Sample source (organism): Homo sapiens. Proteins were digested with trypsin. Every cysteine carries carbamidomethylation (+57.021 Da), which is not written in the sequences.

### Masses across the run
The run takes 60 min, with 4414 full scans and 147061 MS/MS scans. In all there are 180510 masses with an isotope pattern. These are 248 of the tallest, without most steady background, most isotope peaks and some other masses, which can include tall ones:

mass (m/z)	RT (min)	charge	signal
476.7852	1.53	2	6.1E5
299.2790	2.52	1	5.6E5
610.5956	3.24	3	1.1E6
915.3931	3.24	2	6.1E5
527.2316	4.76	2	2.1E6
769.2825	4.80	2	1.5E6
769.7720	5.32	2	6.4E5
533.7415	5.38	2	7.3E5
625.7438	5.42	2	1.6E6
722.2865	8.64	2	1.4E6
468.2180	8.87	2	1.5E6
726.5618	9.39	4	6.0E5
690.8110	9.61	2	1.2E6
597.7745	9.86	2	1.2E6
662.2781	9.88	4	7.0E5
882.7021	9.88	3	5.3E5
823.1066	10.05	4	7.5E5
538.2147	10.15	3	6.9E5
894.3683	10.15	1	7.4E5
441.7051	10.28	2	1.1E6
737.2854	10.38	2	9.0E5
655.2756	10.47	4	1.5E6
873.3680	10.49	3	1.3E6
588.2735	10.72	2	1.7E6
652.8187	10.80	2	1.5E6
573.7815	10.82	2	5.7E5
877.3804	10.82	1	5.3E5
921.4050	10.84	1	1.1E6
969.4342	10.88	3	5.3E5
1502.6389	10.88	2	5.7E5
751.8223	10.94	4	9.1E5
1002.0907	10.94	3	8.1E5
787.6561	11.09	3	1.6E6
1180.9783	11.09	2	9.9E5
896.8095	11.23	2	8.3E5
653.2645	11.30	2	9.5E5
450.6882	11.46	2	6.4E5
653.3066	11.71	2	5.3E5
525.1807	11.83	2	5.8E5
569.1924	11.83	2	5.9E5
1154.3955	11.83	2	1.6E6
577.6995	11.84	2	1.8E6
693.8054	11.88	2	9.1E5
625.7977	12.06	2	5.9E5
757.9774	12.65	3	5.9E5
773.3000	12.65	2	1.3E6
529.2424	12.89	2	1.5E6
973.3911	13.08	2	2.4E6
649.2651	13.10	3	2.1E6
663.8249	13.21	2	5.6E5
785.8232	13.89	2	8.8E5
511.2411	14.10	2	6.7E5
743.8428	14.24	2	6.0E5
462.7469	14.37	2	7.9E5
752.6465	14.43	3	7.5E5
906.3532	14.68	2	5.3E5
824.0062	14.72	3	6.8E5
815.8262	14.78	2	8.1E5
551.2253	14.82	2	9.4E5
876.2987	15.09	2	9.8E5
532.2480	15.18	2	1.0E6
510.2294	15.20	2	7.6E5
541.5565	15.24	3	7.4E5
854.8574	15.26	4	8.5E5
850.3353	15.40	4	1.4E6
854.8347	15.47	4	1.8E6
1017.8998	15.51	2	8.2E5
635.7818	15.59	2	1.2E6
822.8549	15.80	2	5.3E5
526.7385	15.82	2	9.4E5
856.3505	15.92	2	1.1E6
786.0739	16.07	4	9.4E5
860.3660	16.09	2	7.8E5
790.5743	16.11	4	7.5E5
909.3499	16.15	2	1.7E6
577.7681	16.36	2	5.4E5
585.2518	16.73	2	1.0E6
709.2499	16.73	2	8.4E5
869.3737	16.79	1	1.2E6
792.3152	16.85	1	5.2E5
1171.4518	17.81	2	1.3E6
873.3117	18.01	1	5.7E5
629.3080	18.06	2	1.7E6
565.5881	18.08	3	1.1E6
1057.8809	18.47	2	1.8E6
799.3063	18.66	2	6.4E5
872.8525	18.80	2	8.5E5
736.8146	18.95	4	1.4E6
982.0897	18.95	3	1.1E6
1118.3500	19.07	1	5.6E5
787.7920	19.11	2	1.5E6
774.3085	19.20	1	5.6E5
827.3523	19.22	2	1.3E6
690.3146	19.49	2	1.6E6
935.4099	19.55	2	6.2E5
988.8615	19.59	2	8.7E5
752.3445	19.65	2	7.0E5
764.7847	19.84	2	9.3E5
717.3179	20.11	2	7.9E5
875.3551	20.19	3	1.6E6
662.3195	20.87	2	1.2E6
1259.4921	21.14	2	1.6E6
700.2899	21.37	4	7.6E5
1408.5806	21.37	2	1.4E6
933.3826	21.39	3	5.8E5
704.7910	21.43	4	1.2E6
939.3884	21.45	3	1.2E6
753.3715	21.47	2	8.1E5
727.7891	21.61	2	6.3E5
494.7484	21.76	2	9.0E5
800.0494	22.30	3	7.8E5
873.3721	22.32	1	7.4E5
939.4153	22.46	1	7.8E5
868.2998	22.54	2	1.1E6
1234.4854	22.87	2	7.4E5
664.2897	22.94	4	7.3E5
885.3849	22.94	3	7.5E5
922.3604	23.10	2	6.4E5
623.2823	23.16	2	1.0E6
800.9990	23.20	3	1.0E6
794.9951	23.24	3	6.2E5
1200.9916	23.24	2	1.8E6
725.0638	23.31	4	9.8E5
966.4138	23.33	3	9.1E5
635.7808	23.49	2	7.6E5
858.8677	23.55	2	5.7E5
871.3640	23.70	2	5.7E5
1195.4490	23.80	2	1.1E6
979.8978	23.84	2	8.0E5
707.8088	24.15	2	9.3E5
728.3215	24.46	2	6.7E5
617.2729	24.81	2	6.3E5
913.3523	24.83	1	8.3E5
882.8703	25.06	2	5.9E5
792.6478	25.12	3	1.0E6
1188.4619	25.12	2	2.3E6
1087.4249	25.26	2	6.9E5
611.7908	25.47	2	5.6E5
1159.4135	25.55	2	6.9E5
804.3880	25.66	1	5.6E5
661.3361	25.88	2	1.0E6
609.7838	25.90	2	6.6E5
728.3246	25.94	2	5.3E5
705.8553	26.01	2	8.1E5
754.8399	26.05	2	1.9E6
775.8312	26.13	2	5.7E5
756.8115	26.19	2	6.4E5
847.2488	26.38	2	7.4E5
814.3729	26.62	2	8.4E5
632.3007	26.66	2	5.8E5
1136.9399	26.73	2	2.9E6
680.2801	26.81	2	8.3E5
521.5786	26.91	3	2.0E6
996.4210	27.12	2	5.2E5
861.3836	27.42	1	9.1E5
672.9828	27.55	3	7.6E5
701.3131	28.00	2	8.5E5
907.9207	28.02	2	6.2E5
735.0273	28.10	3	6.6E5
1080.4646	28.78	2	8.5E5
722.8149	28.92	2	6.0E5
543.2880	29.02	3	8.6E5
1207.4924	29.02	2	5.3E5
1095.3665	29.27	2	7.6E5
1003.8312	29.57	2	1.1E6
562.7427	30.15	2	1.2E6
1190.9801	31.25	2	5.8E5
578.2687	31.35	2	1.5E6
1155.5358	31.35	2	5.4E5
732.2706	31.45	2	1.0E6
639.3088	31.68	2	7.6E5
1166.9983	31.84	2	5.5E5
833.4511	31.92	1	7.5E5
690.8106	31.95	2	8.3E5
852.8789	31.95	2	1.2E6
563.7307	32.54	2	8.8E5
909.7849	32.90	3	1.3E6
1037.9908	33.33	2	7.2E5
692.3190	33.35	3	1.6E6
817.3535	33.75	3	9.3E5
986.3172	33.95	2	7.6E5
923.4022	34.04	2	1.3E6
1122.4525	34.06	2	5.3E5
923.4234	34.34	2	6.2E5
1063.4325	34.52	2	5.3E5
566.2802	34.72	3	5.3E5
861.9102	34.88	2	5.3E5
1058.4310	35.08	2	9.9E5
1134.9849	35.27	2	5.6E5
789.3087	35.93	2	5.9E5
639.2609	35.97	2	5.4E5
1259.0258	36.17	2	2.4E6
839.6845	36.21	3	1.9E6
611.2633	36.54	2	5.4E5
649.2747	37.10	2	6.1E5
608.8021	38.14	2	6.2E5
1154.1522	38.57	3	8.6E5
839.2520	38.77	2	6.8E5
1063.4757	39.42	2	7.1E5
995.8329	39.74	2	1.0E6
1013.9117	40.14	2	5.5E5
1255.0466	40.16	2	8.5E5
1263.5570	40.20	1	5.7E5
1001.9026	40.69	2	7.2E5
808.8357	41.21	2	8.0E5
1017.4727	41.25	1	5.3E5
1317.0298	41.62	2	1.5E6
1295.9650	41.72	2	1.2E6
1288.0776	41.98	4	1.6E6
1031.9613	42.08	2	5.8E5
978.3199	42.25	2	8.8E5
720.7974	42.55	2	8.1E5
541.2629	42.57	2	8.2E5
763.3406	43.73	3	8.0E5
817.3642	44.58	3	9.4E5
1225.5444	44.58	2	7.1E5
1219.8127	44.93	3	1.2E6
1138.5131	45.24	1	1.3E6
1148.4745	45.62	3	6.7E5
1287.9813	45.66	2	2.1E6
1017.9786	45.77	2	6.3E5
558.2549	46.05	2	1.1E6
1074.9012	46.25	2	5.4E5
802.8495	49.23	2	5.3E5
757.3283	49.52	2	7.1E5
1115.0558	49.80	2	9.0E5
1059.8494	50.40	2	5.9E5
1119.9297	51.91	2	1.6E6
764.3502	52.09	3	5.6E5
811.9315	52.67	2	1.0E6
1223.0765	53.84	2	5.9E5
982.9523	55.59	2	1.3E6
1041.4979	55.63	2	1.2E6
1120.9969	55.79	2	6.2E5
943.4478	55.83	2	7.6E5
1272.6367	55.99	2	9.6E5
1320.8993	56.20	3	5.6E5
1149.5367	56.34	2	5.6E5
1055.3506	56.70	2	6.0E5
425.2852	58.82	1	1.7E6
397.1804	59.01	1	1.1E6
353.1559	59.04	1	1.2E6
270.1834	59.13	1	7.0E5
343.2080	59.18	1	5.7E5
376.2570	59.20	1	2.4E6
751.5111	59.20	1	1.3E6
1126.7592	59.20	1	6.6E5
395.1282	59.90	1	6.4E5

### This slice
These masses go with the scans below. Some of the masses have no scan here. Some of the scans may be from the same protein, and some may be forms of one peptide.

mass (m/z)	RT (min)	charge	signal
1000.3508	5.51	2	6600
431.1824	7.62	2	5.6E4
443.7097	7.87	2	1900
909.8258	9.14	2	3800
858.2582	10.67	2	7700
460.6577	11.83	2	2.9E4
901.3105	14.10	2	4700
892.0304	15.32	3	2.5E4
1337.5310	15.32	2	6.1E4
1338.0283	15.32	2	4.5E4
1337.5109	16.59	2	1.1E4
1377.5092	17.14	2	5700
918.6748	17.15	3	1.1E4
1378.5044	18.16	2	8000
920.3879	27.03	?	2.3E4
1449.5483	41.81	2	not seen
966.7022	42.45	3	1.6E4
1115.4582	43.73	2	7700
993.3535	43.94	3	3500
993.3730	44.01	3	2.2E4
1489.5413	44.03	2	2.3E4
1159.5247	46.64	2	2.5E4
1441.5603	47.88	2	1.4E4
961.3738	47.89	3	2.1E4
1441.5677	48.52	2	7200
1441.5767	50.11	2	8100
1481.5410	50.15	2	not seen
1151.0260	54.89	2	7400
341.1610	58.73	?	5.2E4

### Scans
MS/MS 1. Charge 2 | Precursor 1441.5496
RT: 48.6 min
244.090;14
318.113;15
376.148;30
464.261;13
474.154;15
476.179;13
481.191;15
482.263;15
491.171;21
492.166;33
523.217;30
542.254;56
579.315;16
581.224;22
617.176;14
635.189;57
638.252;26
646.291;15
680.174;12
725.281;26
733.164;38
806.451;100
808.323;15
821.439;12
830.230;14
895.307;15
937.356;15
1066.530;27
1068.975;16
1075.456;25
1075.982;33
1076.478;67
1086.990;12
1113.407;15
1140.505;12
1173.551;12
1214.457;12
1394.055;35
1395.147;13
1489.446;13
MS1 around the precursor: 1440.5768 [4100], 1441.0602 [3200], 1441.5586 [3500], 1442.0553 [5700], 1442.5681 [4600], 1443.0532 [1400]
Fragment assignments: y4 at 482.263, y7 at 806.451, y9 at 1066.530, y18(2+) at 1075.456, b6 at 733.164, b7 at 830.230, y4-18 at 464.261, b6-98 at 635.189, b8-98 at 895.307, int YDP at 376.148, int DPYD at 491.171, int PYDF at 523.217
Call: DGDS(+79.97)YDPYDFSDTEEEMPQVHTPK (confidence 0.85)

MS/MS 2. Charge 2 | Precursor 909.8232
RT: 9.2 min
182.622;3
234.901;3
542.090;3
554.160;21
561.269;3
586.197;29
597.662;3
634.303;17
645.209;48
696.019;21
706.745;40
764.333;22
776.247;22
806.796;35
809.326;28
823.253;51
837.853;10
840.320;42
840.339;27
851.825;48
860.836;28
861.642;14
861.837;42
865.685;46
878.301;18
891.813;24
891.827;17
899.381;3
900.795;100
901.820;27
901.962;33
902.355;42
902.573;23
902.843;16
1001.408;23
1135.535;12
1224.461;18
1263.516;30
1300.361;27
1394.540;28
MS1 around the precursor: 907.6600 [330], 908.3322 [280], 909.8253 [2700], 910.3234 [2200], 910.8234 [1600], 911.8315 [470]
Fragment assignments: y5 at 634.303, y11 at 1394.540, b4 at 554.160, b10 at 1300.361, parent-98(2+) at 860.836
Call: QDT(+79.97)EEDEEEDEKDK (confidence 0.90)

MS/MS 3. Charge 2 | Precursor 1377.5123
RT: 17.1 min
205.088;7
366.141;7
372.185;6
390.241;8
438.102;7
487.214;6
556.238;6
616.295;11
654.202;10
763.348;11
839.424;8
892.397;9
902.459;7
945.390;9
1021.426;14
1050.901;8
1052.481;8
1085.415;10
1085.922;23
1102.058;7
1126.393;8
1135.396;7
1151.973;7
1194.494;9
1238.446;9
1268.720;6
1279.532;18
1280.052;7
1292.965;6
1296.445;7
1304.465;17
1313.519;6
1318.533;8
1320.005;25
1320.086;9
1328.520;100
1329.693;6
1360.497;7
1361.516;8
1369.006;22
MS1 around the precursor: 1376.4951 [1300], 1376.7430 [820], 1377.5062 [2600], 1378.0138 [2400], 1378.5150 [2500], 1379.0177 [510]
Fragment assignments: y3 at 390.241, y6 at 763.348, y7 at 892.397, y8 at 1021.426, y17(2+) at 1050.901, b4 at 372.185, b5 at 487.214, b6 at 654.202, b12 at 1360.497, b22(2+) at 1304.465, y5-18 at 616.295, y18-98(2+) at 1085.415, b6-98 at 556.238, b21-17(2+) at 1238.446, parent-98(2+) at 1328.520, parent-17(2+) at 1369.006, y18-98(2+) isotope at 1085.922
Call: NGSLDS(+79.97)PGKQDT(+79.97)EEDEEEDEKDK (confidence 0.90)

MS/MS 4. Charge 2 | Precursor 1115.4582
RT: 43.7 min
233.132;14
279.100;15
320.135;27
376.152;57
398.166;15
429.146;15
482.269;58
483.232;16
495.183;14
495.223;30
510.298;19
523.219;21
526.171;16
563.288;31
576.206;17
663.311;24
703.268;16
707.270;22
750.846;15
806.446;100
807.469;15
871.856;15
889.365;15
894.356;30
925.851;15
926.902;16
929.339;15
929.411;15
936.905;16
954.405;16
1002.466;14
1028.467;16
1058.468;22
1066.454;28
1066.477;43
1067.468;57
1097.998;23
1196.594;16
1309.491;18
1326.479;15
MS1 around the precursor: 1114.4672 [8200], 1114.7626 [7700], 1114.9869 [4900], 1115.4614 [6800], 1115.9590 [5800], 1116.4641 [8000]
Fragment assignments: y4 at 482.269, y7 at 806.446, b3 at 376.152, b4 at 523.219, b6-98 at 707.270, b11-98 at 1326.479, b15-98(2+) at 894.356, a2 at 233.132, a4 at 495.223, parent-98(2+) at 1066.477
Call: PYDFS(+79.97)DTEEEMPQVHTPK (confidence 0.55); PYDFSDT(+79.97)EEEMPQVHTPK (confidence 0.20)

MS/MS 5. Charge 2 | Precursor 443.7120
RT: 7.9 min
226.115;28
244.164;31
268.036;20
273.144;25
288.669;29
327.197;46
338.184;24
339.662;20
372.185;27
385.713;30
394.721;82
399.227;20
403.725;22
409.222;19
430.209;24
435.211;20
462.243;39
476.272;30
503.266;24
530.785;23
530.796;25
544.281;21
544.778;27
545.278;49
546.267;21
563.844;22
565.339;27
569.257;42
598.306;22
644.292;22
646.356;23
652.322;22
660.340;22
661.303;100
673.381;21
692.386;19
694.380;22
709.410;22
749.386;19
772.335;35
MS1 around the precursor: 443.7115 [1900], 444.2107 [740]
Fragment assignments: y2 at 244.164, y5 at 661.303, b2 at 226.115, b4 at 462.243, y3-98 at 327.197, y5-17 at 644.292, y6-17 at 772.335, b5-98 at 545.278, b5-98(2+) at 273.144, parent-98(2+) at 394.721
Call: PQVHT(+79.97)PK (confidence 0.80)

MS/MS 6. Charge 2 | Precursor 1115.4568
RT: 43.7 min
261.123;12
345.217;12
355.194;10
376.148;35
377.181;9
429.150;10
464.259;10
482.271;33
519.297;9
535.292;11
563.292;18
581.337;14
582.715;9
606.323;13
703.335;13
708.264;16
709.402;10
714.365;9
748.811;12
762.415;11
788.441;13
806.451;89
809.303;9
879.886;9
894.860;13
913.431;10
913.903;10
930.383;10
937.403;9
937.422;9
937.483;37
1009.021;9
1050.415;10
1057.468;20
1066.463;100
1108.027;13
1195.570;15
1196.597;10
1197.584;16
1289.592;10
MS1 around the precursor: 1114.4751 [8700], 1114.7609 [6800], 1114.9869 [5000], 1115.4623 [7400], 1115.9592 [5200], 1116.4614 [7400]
Fragment assignments: y3 at 345.217, y4 at 482.271, y5 at 581.337, y6 at 709.402, y7 at 806.451, y8 at 937.483, y10 at 1195.570, b2 at 261.123, b3 at 376.148, y4-18 at 464.259, y7-18 at 788.441, parent-98(2+) at 1066.463, int PQVHT at 563.292
Call: PYDFS(+79.97)DTEEEMPQVHTPK (confidence 0.75); PYDFSDT(+79.97)EEEMPQVHTPK (confidence 0.20)

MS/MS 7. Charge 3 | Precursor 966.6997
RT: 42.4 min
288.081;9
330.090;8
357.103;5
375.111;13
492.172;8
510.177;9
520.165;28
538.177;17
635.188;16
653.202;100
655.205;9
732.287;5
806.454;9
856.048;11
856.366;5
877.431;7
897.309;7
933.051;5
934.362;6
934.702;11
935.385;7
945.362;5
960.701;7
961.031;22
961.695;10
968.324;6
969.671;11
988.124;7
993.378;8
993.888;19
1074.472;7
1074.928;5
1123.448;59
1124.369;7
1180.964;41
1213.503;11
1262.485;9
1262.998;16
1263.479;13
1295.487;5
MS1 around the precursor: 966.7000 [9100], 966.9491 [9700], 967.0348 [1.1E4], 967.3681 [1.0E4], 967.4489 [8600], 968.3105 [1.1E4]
Fragment assignments: y7 at 806.454, y17(2+) at 1074.928, y18(2+) at 1123.448, y19(2+) at 1180.964, y20(2+) at 1262.485, b3 at 288.081, b4 at 375.111, b5 at 538.177, b6 at 653.202, b4-18 at 357.103, b5-18 at 520.165, b6-18 at 635.188, a5 at 510.177, parent-64(3+) at 945.362, parent-18(3+) at 960.701, parent-17(3+) at 961.031
Call: DGDSYDPY(+79.97)DFSDTEEEM(+15.99)PQVHTPK (confidence 0.40); DGDSYDPYDFS(+79.97)DTEEEM(+15.99)PQVHTPK (confidence 0.20); DGDSYDPYDFSDTEEEM(+15.99)PQVHT(+79.97)PK (confidence 0.15); DGDSYDPYDFSDT(+79.97)EEEM(+15.99)PQVHTPK (confidence 0.10)

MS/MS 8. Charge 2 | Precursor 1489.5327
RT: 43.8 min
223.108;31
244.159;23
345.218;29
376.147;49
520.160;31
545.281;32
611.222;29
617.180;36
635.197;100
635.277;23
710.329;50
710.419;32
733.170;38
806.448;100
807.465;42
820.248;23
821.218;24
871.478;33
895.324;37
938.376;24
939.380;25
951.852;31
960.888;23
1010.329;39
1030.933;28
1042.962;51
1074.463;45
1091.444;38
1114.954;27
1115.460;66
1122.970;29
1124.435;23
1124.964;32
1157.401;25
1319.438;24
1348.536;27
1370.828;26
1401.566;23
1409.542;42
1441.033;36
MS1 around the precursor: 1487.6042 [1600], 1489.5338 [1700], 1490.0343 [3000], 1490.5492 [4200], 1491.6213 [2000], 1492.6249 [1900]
Fragment assignments: y3 at 345.218, y7 at 806.448, b6 at 733.170, y18-98(2+) at 1074.463, y18-17(2+) at 1114.954, b5-98 at 520.160, b6-98 at 635.197, b8-98 at 895.324, b9-98 at 1010.329, b10-98 at 1157.401, int YDP at 376.147, y18-17(2+) isotope at 1115.460
Call: DGDS(+79.97)YDPYDFS(+79.97)DTEEEM(+15.99)PQVHTPK (confidence 0.50); DGDS(+79.97)YDPYDFSDT(+79.97)EEEM(+15.99)PQVHTPK (confidence 0.40)

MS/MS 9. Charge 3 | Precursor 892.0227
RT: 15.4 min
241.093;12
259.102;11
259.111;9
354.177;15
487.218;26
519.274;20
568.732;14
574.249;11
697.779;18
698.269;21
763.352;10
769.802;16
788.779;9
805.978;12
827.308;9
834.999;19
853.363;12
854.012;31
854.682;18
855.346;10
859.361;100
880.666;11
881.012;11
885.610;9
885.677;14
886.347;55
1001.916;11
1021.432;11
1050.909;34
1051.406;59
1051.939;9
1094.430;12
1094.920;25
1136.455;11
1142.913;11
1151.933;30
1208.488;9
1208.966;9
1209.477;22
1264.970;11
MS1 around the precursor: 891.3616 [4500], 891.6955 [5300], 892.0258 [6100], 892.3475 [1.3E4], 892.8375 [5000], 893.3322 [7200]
Relative to scan 3, this peptide measures about 79.96 Da lighter. Shared peaks include that scan's b5, y6, y8 and y17(2+). Moved by the same mass: that scan's b6 to 574.249.
Fragment assignments: y4 at 519.274, y6 at 763.352, y8 at 1021.432, y9 at 1136.455, y9(2+) at 568.732, y11(2+) at 697.779, y17(2+) at 1050.909, y18(2+) at 1094.430, y19(2+) at 1151.933, y20(2+) at 1208.488, y21(3+) at 834.999, y22(3+) at 854.012, b3 at 259.102, b5 at 487.218, b6 at 574.249, b14(2+) at 769.802, b15(2+) at 827.308, b20(2+) at 1142.913, y17-98(2+) at 1001.916, b3-18 at 241.093, b4-18 at 354.177, parent-98(3+) at 859.361, parent-17(3+) at 886.347, y17(2+) isotope at 1051.406
Call: NGSLDSPGKQDT(+79.97)EEDEEEDEKDK (confidence 0.90)

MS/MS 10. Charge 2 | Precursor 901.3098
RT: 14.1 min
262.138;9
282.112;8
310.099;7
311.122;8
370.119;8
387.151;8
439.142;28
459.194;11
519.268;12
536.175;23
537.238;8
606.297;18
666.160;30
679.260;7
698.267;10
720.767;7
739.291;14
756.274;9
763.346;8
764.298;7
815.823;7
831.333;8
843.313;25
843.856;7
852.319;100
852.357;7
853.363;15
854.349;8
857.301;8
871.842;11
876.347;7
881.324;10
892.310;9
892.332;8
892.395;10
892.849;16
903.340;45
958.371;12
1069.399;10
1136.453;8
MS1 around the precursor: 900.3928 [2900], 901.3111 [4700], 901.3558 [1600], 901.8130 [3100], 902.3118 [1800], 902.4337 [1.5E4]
Compared with scan 9, the neutral mass is about 872.44 Da lighter. The peaks in common include scan 9's y4, y6 and y9.
Fragment assignments: y2 at 262.138, y4 at 519.268, y6 at 763.346, y7 at 892.395, y9 at 1136.453, b5 at 666.160, y12-98(2+) at 739.291, b3-98 at 310.099, b4-98 at 439.142, parent-98(2+) at 852.319, parent-18(2+) at 892.310
Call: (-17.03)-QDT(+79.97)EEDEEEDEKDK (confidence 0.99)

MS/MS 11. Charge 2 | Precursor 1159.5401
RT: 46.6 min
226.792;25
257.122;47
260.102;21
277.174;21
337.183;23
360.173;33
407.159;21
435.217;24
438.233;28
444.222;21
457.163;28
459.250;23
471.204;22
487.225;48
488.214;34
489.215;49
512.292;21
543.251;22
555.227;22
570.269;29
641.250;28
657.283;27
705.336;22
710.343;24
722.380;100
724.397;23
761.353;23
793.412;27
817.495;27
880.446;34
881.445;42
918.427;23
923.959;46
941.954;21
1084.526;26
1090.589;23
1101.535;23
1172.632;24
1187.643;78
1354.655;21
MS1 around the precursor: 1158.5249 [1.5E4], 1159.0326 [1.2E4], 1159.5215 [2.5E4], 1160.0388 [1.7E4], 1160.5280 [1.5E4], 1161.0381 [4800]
Fragment assignments: y3 at 438.233, y6 at 722.380, y7 at 793.412, y8 at 880.446, y10 at 1090.589, y11 at 1187.643, y12 at 1354.655, b2 at 257.122, b4-18 at 487.225, b4-17 at 488.214, b7-17 at 761.353
Call: QQFTVSSGES(+79.97)PPLSAGNIYQK (confidence 0.85)

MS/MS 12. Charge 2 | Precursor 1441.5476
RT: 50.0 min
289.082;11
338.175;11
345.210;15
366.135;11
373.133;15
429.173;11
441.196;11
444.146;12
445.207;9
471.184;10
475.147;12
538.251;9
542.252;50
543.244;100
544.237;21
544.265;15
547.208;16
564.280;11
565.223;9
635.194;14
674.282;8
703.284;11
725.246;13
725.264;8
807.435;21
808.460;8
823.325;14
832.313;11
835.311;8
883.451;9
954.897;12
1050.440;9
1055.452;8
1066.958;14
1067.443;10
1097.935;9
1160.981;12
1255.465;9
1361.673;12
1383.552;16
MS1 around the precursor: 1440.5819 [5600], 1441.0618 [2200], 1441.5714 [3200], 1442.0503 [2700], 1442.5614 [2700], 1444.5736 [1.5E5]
Fragment assignments: y4-18 at 544.237, b6-18 at 635.194
Call: DGDSYDPYDFSDTEEEMPQVHT(+79.97)PK (confidence 0.20); DGDS(+79.97)YDPYDFSDTEEEMPQVHTPK (confidence 0.20); DGDSYDPYDFS(+79.97)DTEEEMPQVHTPK (confidence 0.10); DGDSYDPYDFSDT(+79.97)EEEMPQVHTPK (confidence 0.05)

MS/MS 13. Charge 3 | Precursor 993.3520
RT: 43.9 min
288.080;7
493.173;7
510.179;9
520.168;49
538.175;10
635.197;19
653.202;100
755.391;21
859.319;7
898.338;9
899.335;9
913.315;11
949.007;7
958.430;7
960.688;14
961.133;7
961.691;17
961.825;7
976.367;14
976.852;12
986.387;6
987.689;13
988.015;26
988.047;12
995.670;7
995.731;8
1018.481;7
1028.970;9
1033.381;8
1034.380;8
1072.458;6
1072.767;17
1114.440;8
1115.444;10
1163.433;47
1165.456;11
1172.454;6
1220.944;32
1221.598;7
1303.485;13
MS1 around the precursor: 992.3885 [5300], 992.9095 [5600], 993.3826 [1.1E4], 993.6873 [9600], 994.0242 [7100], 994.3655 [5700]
Fragment assignments: y16(2+) at 1033.381, y18(2+) at 1163.433, y19(2+) at 1220.944, b3 at 288.080, b5 at 538.175, b6 at 653.202, b8 at 913.315, y18-98(2+) at 1114.440, b5-18 at 520.168, b6-18 at 635.197, a5 at 510.179, parent-98(3+) at 960.688
Call: DGDSYDPYDFS(+79.97)DTEEEM(+15.99)PQVHT(+79.97)PK (confidence 0.40); DGDSYDPYDFSDT(+79.97)EEEM(+15.99)PQVHT(+79.97)PK (confidence 0.15)

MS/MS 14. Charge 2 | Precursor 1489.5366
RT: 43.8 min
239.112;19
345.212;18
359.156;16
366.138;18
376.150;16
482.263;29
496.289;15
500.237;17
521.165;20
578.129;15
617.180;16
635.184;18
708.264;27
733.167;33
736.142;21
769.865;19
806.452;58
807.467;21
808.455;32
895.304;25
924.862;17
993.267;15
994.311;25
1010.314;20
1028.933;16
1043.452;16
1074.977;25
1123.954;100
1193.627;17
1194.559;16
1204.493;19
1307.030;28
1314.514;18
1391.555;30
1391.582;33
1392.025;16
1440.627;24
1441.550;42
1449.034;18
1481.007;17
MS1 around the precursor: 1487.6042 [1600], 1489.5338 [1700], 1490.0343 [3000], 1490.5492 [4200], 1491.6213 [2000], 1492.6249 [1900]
Fragment assignments: y3 at 345.212, y4 at 482.263, y7 at 806.452, b6 at 733.167, y10-17 at 1194.559, b6-98 at 635.184, b8-98 at 895.304, parent-17(2+) at 1481.007, int YDP at 376.150
Call: DGDS(+79.97)YDPYDFS(+79.97)DTEEEM(+15.99)PQVHTPK (confidence 0.25); DGDS(+79.97)YDPYDFSDT(+79.97)EEEM(+15.99)PQVHTPK (confidence 0.20); DGDSY(+79.97)DPYDFS(+79.97)DTEEEM(+15.99)PQVHTPK (confidence 0.05)

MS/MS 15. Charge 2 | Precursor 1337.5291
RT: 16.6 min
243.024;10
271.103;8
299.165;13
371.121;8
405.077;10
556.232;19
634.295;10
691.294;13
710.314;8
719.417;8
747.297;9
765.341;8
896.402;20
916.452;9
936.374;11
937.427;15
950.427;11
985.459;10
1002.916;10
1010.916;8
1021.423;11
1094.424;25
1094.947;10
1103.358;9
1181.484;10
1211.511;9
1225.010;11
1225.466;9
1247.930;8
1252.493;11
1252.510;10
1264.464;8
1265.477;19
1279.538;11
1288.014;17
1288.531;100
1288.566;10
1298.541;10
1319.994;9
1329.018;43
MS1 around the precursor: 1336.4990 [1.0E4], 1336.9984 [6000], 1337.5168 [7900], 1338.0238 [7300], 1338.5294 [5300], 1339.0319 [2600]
Compared with scan 3, the neutral mass is about 79.97 Da lighter. Recurring here: scan 3's y8. Moved by the same mass, divided by the ion's charge: that scan's b22(2+) to 1264.464, y17(2+) to 1010.916.
Fragment assignments: y5 at 634.295, y8 at 1021.423, y10 at 1265.477, y17(2+) at 1010.916, y18(2+) at 1094.424, b9 at 936.374, b22(2+) at 1264.464, b6-98 at 556.232, parent-98(2+) at 1288.531
Call: NGSLDS(+79.97)PGKQDTEEDEEEDEKDK (confidence 0.85)

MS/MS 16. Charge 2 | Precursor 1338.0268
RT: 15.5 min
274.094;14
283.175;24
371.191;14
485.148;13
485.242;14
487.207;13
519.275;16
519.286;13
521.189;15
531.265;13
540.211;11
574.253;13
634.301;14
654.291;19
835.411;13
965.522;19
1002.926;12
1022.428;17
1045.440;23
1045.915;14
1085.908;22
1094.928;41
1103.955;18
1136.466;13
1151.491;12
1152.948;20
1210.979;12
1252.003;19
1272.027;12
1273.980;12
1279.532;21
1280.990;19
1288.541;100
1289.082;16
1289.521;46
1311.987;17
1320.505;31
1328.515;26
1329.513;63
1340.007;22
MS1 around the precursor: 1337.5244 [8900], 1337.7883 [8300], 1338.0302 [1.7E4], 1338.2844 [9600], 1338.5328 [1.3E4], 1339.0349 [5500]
Fragment assignments: y4 at 519.275, y5 at 634.301, y9 at 1136.466, y21(2+) at 1252.003, b5 at 487.207, b6 at 574.253, y18-98(2+) at 1045.440, y18-17(2+) at 1085.908, parent-98(2+) at 1288.541, parent-18(2+) at 1328.515, int PGK at 283.175
Call: NGSLDSPGKQDT(+79.97)EEDEEEDEKDK picked at isotope +1 (confidence 0.50); NGSLDS(+79.97)PGKQDTEEDEEEDEKDK picked at isotope +1 (confidence 0.35)

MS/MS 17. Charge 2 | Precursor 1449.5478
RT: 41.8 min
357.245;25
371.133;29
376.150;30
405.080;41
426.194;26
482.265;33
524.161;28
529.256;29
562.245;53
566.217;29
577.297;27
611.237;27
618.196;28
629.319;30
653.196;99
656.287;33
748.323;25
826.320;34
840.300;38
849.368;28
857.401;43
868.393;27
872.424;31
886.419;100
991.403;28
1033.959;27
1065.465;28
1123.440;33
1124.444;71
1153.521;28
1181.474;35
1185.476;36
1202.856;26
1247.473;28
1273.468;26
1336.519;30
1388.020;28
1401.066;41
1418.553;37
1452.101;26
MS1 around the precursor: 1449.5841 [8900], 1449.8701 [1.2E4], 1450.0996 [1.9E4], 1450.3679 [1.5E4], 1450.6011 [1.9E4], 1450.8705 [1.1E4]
Fragment assignments: y4 at 562.245, y7 at 886.419, y18(2+) at 1123.440, b6 at 653.196, y7-18 at 868.393, int YDP at 376.150
Call: DGDSYDPYDFSDTEEEM(+15.99)PQVHT(+79.97)PK (confidence 0.60)

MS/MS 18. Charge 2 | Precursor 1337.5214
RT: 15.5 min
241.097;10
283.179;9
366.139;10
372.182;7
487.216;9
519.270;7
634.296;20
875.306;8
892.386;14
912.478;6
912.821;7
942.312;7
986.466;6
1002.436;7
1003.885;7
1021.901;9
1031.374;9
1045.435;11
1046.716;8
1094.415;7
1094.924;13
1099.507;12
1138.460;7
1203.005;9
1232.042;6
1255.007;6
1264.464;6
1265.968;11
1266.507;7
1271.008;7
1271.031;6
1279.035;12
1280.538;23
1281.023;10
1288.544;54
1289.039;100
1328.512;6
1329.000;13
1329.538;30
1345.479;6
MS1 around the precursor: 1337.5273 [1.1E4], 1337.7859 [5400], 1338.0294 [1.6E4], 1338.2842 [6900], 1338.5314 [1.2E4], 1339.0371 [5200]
The same precursor as scan 15. A modification may sit on another residue here, which would move the fragments between the two sites. Shared peaks include that scan's b22(2+), y5 and y18(2+).
Fragment assignments: y4 at 519.270, y5 at 634.296, y7 at 892.386, y18(2+) at 1094.415, b4 at 372.182, b5 at 487.216, b11 at 1099.507, b12 at 1280.538, b22(2+) at 1264.464, y18-98(2+) at 1045.435, y21-98(2+) at 1203.005, b3-18 at 241.097, parent-98(2+) at 1288.544, parent-18(2+) at 1328.512, parent-17(2+) at 1329.000, y18(2+) isotope at 1094.924, parent-98(2+) isotope at 1289.039
Call: NGSLDSPGKQDT(+79.97)EEDEEEDEKDK (confidence 0.50); NGSLDS(+79.97)PGKQDTEEDEEEDEKDK (confidence 0.40)

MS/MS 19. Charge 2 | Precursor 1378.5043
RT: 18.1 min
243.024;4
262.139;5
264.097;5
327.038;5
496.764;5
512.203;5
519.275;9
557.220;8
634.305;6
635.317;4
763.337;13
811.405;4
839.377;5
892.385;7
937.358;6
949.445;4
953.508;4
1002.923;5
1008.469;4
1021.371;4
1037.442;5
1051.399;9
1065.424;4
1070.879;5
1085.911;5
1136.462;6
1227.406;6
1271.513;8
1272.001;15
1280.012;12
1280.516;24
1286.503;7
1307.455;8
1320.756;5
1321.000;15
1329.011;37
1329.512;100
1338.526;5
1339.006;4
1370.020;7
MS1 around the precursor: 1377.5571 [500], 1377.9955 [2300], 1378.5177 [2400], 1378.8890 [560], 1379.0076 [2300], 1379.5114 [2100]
Fragment assignments: y2 at 262.139, y4 at 519.275, y5 at 634.305, y6 at 763.337, y7 at 892.385, y9 at 1136.462, y18-17(2+) at 1085.911, y22-98(2+) at 1271.513, parent-98(2+) at 1329.011, parent-98(2+) isotope at 1329.512
Call: N(+0.98)GS(+79.97)LDS(+79.97)PGKQDTEEDEEEDEKDK picked at isotope +1 (confidence 0.45); NGSLDS(+79.97)PGKQDT(+79.97)EEDEEEDEKDK picked at isotope +2 (confidence 0.15); NGS(+79.97)LDS(+79.97)PGKQDTEEDEEEDEKDK picked at isotope +2 (confidence 0.15); NGS(+79.97)LDSPGKQDT(+79.97)EEDEEEDEKDK picked at isotope +2 (confidence 0.10)

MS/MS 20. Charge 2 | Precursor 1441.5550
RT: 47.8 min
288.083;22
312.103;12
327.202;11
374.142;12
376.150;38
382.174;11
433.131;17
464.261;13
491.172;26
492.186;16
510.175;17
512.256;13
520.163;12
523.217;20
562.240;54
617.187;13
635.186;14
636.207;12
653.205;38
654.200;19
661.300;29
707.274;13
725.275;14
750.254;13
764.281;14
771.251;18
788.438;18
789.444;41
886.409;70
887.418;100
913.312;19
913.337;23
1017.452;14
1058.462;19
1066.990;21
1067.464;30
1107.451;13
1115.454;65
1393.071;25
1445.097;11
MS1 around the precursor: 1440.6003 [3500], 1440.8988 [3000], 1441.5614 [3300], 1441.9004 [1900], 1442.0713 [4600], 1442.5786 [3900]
Fragment assignments: y4 at 562.240, y5 at 661.300, y7 at 886.409, y8 at 1017.452, y18(2+) at 1115.454, b3 at 288.083, b6 at 653.205, b7 at 750.254, b8 at 913.312, y3-98 at 327.202, y4-98 at 464.261, y7-98 at 788.438, b5-18 at 520.163, b6-18 at 635.186, int YDP at 376.150, int DPYD at 491.172, int PYDF at 523.217, int PYDFSD at 725.275
Call: DGDSYDPYDFSDTEEEMPQVHT(+79.97)PK (confidence 0.90)

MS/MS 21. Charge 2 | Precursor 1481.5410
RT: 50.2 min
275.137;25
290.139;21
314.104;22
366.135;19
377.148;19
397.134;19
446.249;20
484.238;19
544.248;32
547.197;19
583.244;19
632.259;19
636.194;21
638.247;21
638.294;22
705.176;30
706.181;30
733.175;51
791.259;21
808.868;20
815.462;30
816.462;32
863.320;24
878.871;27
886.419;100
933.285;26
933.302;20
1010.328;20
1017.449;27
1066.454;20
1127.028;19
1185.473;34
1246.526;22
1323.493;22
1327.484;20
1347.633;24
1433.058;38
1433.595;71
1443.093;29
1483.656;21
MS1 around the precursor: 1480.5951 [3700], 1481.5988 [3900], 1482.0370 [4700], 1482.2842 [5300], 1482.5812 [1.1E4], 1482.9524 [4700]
Fragment assignments: y7 at 886.419, y8 at 1017.449, b6 at 733.175, y18-98(2+) at 1066.454, b9-98 at 1010.328, a6 at 705.176
Call: DGDS(+79.97)YDPYDFSDTEEEMPQVHT(+79.97)PK (confidence 0.30); DGDSY(+79.97)DPYDFSDTEEEMPQVHT(+79.97)PK (confidence 0.30)

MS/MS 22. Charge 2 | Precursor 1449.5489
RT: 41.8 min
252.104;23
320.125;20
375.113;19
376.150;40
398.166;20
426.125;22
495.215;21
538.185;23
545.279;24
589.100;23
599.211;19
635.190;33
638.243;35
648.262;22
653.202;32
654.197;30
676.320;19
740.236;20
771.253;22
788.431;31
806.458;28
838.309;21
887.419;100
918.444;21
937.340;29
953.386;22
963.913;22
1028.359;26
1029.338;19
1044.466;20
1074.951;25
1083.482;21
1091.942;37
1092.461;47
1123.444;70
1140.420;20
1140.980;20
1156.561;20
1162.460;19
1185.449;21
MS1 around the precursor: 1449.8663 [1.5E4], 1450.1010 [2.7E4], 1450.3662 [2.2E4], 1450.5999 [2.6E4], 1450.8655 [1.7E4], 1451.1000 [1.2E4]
Fragment assignments: y18(2+) at 1123.444, b4 at 375.113, b5 at 538.185, b6 at 653.202, b9 at 1028.359, y7-98 at 788.431, b6-18 at 635.190, int YDP at 376.150
Call: DGDSYDPYDFSDTEEEM(+15.99)PQVHT(+79.97)PK (confidence 0.55)

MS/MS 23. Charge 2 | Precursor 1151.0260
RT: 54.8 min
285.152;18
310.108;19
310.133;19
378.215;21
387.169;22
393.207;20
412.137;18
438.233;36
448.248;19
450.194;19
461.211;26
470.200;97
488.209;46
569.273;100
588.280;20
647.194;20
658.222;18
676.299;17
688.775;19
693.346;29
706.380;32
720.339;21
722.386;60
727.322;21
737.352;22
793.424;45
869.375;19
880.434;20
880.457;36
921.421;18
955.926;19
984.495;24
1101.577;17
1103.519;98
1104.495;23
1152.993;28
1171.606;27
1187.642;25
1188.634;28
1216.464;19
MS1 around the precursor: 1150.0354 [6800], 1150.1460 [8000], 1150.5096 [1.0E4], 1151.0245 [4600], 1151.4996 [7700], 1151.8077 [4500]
Relative to scan 11, the neutral mass is about 17.03 Da lighter. Shared peaks include scan 11's y3, y6, y7, y8 and y11.
Fragment assignments: y3 at 438.233, y6 at 722.386, y7 at 793.424, y8 at 880.457, y11 at 1187.642, b3 at 387.169, b4 at 488.209, y13-98(2+) at 693.346, b4-18 at 470.200, b5-18 at 569.273
Call: (-17.03)-QQFTVSSGES(+79.97)PPLSAGNIYQK (confidence 0.70); (-17.03)-QQFTVS(+79.97)SGESPPLSAGNIYQK (confidence 0.10); (-17.03)-QQFTVSS(+79.97)GESPPLSAGNIYQK (confidence 0.05)

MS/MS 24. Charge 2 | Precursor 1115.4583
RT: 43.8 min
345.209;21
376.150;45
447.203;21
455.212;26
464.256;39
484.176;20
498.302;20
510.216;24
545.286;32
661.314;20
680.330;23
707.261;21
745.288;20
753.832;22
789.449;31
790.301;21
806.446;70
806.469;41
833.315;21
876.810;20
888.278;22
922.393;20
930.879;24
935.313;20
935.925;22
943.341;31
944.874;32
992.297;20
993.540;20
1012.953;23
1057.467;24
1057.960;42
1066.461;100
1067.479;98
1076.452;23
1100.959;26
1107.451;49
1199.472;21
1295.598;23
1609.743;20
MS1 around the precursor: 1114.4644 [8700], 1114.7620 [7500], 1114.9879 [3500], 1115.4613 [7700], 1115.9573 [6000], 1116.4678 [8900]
Fragment assignments: y3 at 345.209, y7 at 806.446, b3 at 376.150, b15(2+) at 943.341, y4-18 at 464.256, y14-98 at 1609.743, b6-98 at 707.261, b7-18 at 888.278, b16-98(2+) at 944.874, parent-98(2+) at 1066.461
Call: PYDFS(+79.97)DTEEEMPQVHTPK (confidence 0.55); PYDFSDT(+79.97)EEEMPQVHTPK (confidence 0.20)

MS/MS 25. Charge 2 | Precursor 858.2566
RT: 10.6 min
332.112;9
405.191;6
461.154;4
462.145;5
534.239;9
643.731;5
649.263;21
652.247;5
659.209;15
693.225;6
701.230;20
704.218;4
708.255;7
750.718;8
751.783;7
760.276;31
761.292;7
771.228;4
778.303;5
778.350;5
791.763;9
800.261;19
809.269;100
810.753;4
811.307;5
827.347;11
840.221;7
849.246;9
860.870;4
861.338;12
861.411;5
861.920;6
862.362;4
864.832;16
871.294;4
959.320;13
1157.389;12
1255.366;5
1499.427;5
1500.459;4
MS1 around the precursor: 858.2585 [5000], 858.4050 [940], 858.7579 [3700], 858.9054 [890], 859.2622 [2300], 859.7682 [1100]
Fragment assignments: y3 at 405.191, y4 at 534.239, y5 at 649.263, y6 at 778.303, y7 at 959.320, y9 at 1255.366, y11 at 1499.427, b3 at 332.112, b4 at 461.154, y6-17 at 761.292, y7-98 at 861.338, y9-98 at 1157.389, y10-98(2+) at 643.731, y11-98(2+) at 701.230, b6-98 at 659.209, b7-98 at 840.221, parent-98(2+) at 809.269, parent-18(2+) at 849.246
Call: SEDES(+79.97)ET(+79.97)EDEEEK (confidence 0.99)

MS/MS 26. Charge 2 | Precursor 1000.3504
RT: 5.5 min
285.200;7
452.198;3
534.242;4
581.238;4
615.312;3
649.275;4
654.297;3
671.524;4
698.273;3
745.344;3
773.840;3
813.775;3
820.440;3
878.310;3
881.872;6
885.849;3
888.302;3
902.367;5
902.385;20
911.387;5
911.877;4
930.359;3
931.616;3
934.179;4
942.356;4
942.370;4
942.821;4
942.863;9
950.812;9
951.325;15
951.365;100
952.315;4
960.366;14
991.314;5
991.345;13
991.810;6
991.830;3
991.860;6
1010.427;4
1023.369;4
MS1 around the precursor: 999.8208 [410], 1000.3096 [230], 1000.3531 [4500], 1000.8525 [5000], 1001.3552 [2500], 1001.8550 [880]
Fragment assignments: y4 at 534.242, y5 at 649.275, b2 at 285.200, b3 at 452.198, b4 at 581.238, b8-98 at 1023.369, b13-98(2+) at 813.775, b14-98(2+) at 878.310, parent-98(2+) at 951.365, parent-18(2+) at 991.345, parent-17(2+) at 991.830
Call: KRS(+79.97)EDES(+79.97)ETEDEEEK (confidence 0.75); KRS(+79.97)EDESET(+79.97)EDEEEK (confidence 0.10); KRSEDES(+79.97)ET(+79.97)EDEEEK (confidence 0.10)

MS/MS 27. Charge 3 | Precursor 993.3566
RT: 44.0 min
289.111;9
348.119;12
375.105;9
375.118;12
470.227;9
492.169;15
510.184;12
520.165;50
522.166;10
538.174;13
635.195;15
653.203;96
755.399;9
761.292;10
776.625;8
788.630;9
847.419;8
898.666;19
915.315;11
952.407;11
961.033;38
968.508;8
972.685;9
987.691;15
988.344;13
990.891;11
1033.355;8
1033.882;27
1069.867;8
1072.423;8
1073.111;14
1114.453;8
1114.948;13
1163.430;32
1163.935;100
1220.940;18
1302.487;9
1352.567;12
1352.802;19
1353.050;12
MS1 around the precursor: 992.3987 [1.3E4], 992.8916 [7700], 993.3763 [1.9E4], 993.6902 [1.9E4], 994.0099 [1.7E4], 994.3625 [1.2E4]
Fragment assignments: y18(2+) at 1163.430, y19(2+) at 1220.940, y20(2+) at 1302.487, b4 at 375.118, b5 at 538.174, b6 at 653.203, y18-98(2+) at 1114.453, b5-18 at 520.165, b6-18 at 635.195, a5 at 510.184, parent-17(3+) at 987.691, y18-98(2+) isotope at 1114.948
Call: DGDSYDPYDFS(+79.97)DTEEEM(+15.99)PQVHT(+79.97)PK (confidence 0.30); DGDSYDPYDFSDT(+79.97)EEEM(+15.99)PQVHT(+79.97)PK (confidence 0.10); DGDSYDPY(+79.97)DFSDTEEEM(+15.99)PQVHT(+79.97)PK (confidence 0.10)

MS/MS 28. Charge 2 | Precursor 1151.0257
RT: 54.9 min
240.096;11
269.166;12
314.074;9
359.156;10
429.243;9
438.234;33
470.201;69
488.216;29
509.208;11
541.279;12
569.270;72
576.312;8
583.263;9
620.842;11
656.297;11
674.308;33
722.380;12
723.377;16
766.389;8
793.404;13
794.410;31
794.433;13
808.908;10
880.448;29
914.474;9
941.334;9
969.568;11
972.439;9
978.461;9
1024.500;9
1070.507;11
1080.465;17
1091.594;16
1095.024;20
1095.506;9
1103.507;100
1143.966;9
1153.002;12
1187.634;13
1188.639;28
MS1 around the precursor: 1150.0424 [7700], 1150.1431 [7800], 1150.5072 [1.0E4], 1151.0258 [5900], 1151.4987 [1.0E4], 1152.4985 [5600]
Against scan 11, this peptide measures about 17.03 Da lighter. The peaks in common include scan 11's y3, y6, y8 and y11. Shifted by that mass: scan 11's b2 to 240.096.
Fragment assignments: y3 at 438.234, y6 at 722.380, y8 at 880.448, y11 at 1187.634, y20(2+) at 1095.506, b2 at 240.096, b4 at 488.216, b6 at 674.308, b4-18 at 470.201, b5-18 at 569.270, b6-18 at 656.297
Call: (-17.03)-QQFTVSSGES(+79.97)PPLSAGNIYQK (confidence 0.65); (-17.03)-QQFTVSS(+79.97)GESPPLSAGNIYQK (confidence 0.15)

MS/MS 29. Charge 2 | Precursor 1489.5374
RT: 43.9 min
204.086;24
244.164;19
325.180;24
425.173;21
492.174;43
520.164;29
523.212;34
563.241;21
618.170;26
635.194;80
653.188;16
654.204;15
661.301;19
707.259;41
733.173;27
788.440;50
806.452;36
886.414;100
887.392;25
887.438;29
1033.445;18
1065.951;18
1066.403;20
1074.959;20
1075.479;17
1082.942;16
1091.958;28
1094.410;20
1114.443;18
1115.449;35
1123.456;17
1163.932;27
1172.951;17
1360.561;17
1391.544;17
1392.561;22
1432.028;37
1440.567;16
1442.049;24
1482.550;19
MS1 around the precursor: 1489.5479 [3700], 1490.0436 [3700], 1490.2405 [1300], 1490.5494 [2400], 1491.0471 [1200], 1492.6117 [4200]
Fragment assignments: y2 at 244.164, y3 at 425.173, y5 at 661.301, y7 at 886.414, y8 at 1033.445, y18(2+) at 1123.456, y23(2+) at 1432.028, b6 at 733.173, y7-98 at 788.440, y17-17(2+) at 1066.403, y18-18(2+) at 1114.443, b5-98 at 520.164, b6-98 at 635.194, parent-98(2+) at 1440.567, int PYDF at 523.212
Call: DGDS(+79.97)YDPYDFSDTEEEM(+15.99)PQVHT(+79.97)PK (confidence 0.80)

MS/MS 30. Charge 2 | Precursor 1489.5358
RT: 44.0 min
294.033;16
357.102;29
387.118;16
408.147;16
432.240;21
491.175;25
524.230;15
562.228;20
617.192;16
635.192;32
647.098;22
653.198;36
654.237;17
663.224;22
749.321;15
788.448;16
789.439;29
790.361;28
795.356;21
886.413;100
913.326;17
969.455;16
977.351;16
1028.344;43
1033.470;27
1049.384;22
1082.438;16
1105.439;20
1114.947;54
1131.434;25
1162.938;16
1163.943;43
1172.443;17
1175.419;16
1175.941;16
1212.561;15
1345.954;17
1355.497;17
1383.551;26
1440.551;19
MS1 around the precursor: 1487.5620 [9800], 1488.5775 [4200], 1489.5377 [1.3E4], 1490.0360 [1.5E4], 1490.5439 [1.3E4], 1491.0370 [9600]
Against scan 20, this peptide measures about 95.96 Da heavier. Shared peaks include scan 20's b6, b8, y4 and y7.
Fragment assignments: y4 at 562.228, y7 at 886.413, y8 at 1033.470, b6 at 653.198, b8 at 913.326, b9 at 1028.344, b10 at 1175.419, y3-17 at 408.147, y7-98 at 788.448, y8-64 at 969.455, b4-18 at 357.102, b6-18 at 635.192, parent-98(2+) at 1440.551, int DPYD at 491.175
Call: DGDSYDPYDFS(+79.97)DTEEEM(+15.99)PQVHT(+79.97)PK (confidence 0.65); DGDSYDPYDFSDT(+79.97)EEEM(+15.99)PQVHT(+79.97)PK (confidence 0.25)

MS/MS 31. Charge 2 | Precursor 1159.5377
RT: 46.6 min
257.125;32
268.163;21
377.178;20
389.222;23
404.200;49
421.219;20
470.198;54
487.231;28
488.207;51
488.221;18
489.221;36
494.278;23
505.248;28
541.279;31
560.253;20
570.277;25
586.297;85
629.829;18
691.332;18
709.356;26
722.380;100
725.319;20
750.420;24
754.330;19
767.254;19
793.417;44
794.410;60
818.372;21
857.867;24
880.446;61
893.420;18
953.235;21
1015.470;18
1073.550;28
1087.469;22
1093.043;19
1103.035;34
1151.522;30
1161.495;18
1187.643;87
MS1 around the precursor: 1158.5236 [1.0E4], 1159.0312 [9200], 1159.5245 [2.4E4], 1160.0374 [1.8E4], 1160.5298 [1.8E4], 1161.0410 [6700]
The same precursor as scan 11 and at about the same time. Shared peaks include that scan's b2, y6, y7, y8 and y11.
Fragment assignments: y6 at 722.380, y7 at 793.417, y8 at 880.446, y11 at 1187.643, b2 at 257.125, b3 at 404.200, b4 at 505.248, b6 at 691.332, y10-17 at 1073.550, b4-18 at 487.231, b4-17 at 488.221, b5-18 at 586.297, b8-17 at 818.372, int QFT at 377.178
Call: QQFTVSSGES(+79.97)PPLSAGNIYQK (confidence 0.80); QQFTVSS(+79.97)GESPPLSAGNIYQK (confidence 0.05)

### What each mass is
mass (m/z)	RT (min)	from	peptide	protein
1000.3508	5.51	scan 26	KRS(+79.97)EDES(+79.97)ETEDEEEK (site uncertain)	MCM3
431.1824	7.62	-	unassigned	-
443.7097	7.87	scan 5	PQVHT(+79.97)PK (uncertain)	MCM3, if the peptide is right
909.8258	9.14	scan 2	QDT(+79.97)EEDEEEDEKDK	NUDC
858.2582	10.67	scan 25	SEDES(+79.97)ET(+79.97)EDEEEK	MCM3
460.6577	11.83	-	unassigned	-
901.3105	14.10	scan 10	(-17.03)-QDT(+79.97)EEDEEEDEKDK	NUDC
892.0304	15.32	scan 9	NGSLDSPGKQDT(+79.97)EEDEEEDEKDK	NUDC
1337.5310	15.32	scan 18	NGSLDSPGKQDT(+79.97)EEDEEEDEKDK (site uncertain)	NUDC
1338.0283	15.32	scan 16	NGSLDSPGKQDT(+79.97)EEDEEEDEKDK picked at isotope +1 (site uncertain)	NUDC
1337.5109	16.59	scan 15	NGSLDS(+79.97)PGKQDTEEDEEEDEKDK	NUDC
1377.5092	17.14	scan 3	NGSLDS(+79.97)PGKQDT(+79.97)EEDEEEDEKDK	NUDC
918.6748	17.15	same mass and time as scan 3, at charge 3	NGSLDS(+79.97)PGKQDT(+79.97)EEDEEEDEKDK	NUDC
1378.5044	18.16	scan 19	N(+0.98)GS(+79.97)LDS(+79.97)PGKQDTEEDEEEDEKDK picked at isotope +1 (modification uncertain)	NUDC
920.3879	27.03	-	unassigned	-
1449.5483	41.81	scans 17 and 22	DGDSYDPYDFSDTEEEM(+15.99)PQVHT(+79.97)PK (uncertain)	MCM3, if the peptide is right
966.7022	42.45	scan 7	DGDSYDPY(+79.97)DFSDTEEEM(+15.99)PQVHTPK (site uncertain)	MCM3
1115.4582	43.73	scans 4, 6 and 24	PYDFS(+79.97)DTEEEMPQVHTPK (site uncertain)	MCM3
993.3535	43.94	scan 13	DGDSYDPYDFS(+79.97)DTEEEM(+15.99)PQVHT(+79.97)PK (only a guess)	MCM3, if the peptide is right
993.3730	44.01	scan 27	DGDSYDPYDFS(+79.97)DTEEEM(+15.99)PQVHT(+79.97)PK (only a guess)	MCM3, if the peptide is right
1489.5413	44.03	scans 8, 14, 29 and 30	DGDS(+79.97)YDPYDFSDTEEEM(+15.99)PQVHT(+79.97)PK (uncertain)	MCM3, if the peptide is right
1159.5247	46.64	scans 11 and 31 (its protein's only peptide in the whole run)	QQFTVSSGES(+79.97)PPLSAGNIYQK	WDR81 (rests on one peptide)
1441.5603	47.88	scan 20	DGDSYDPYDFSDTEEEMPQVHT(+79.97)PK	MCM3
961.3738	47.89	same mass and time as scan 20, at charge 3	DGDSYDPYDFSDTEEEMPQVHT(+79.97)PK	MCM3
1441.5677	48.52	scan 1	DGDS(+79.97)YDPYDFSDTEEEMPQVHTPK	MCM3
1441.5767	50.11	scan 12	DGDSYDPYDFSDTEEEMPQVHT(+79.97)PK (only a guess)	MCM3, if the peptide is right
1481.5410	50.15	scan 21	DGDS(+79.97)YDPYDFSDTEEEMPQVHT(+79.97)PK (only a guess)	MCM3, if the peptide is right
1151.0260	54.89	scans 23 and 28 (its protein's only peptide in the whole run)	(-17.03)-QQFTVSSGES(+79.97)PPLSAGNIYQK (site uncertain)	WDR81 (rests on one peptide)
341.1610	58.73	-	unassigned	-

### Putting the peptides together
- Scans 1, 6, 7, 8, 20, 25, 26 and 30: 4 peptides of DNA replication licensing factor MCM3 (MCM3, P25205). These scans cover residues 666-680 and 701-724 of its 808 residues. Scans 4, 5, 12, 13, 14, 17, 21, 22, 24, 27 and 29 may belong here too.
- Scans 2, 3, 9, 10, 15, 16, 18 and 19: 2 peptides of Nuclear migration protein nudC (NUDC, Q9Y266). These scans cover residues 134-156 of its 331 residues.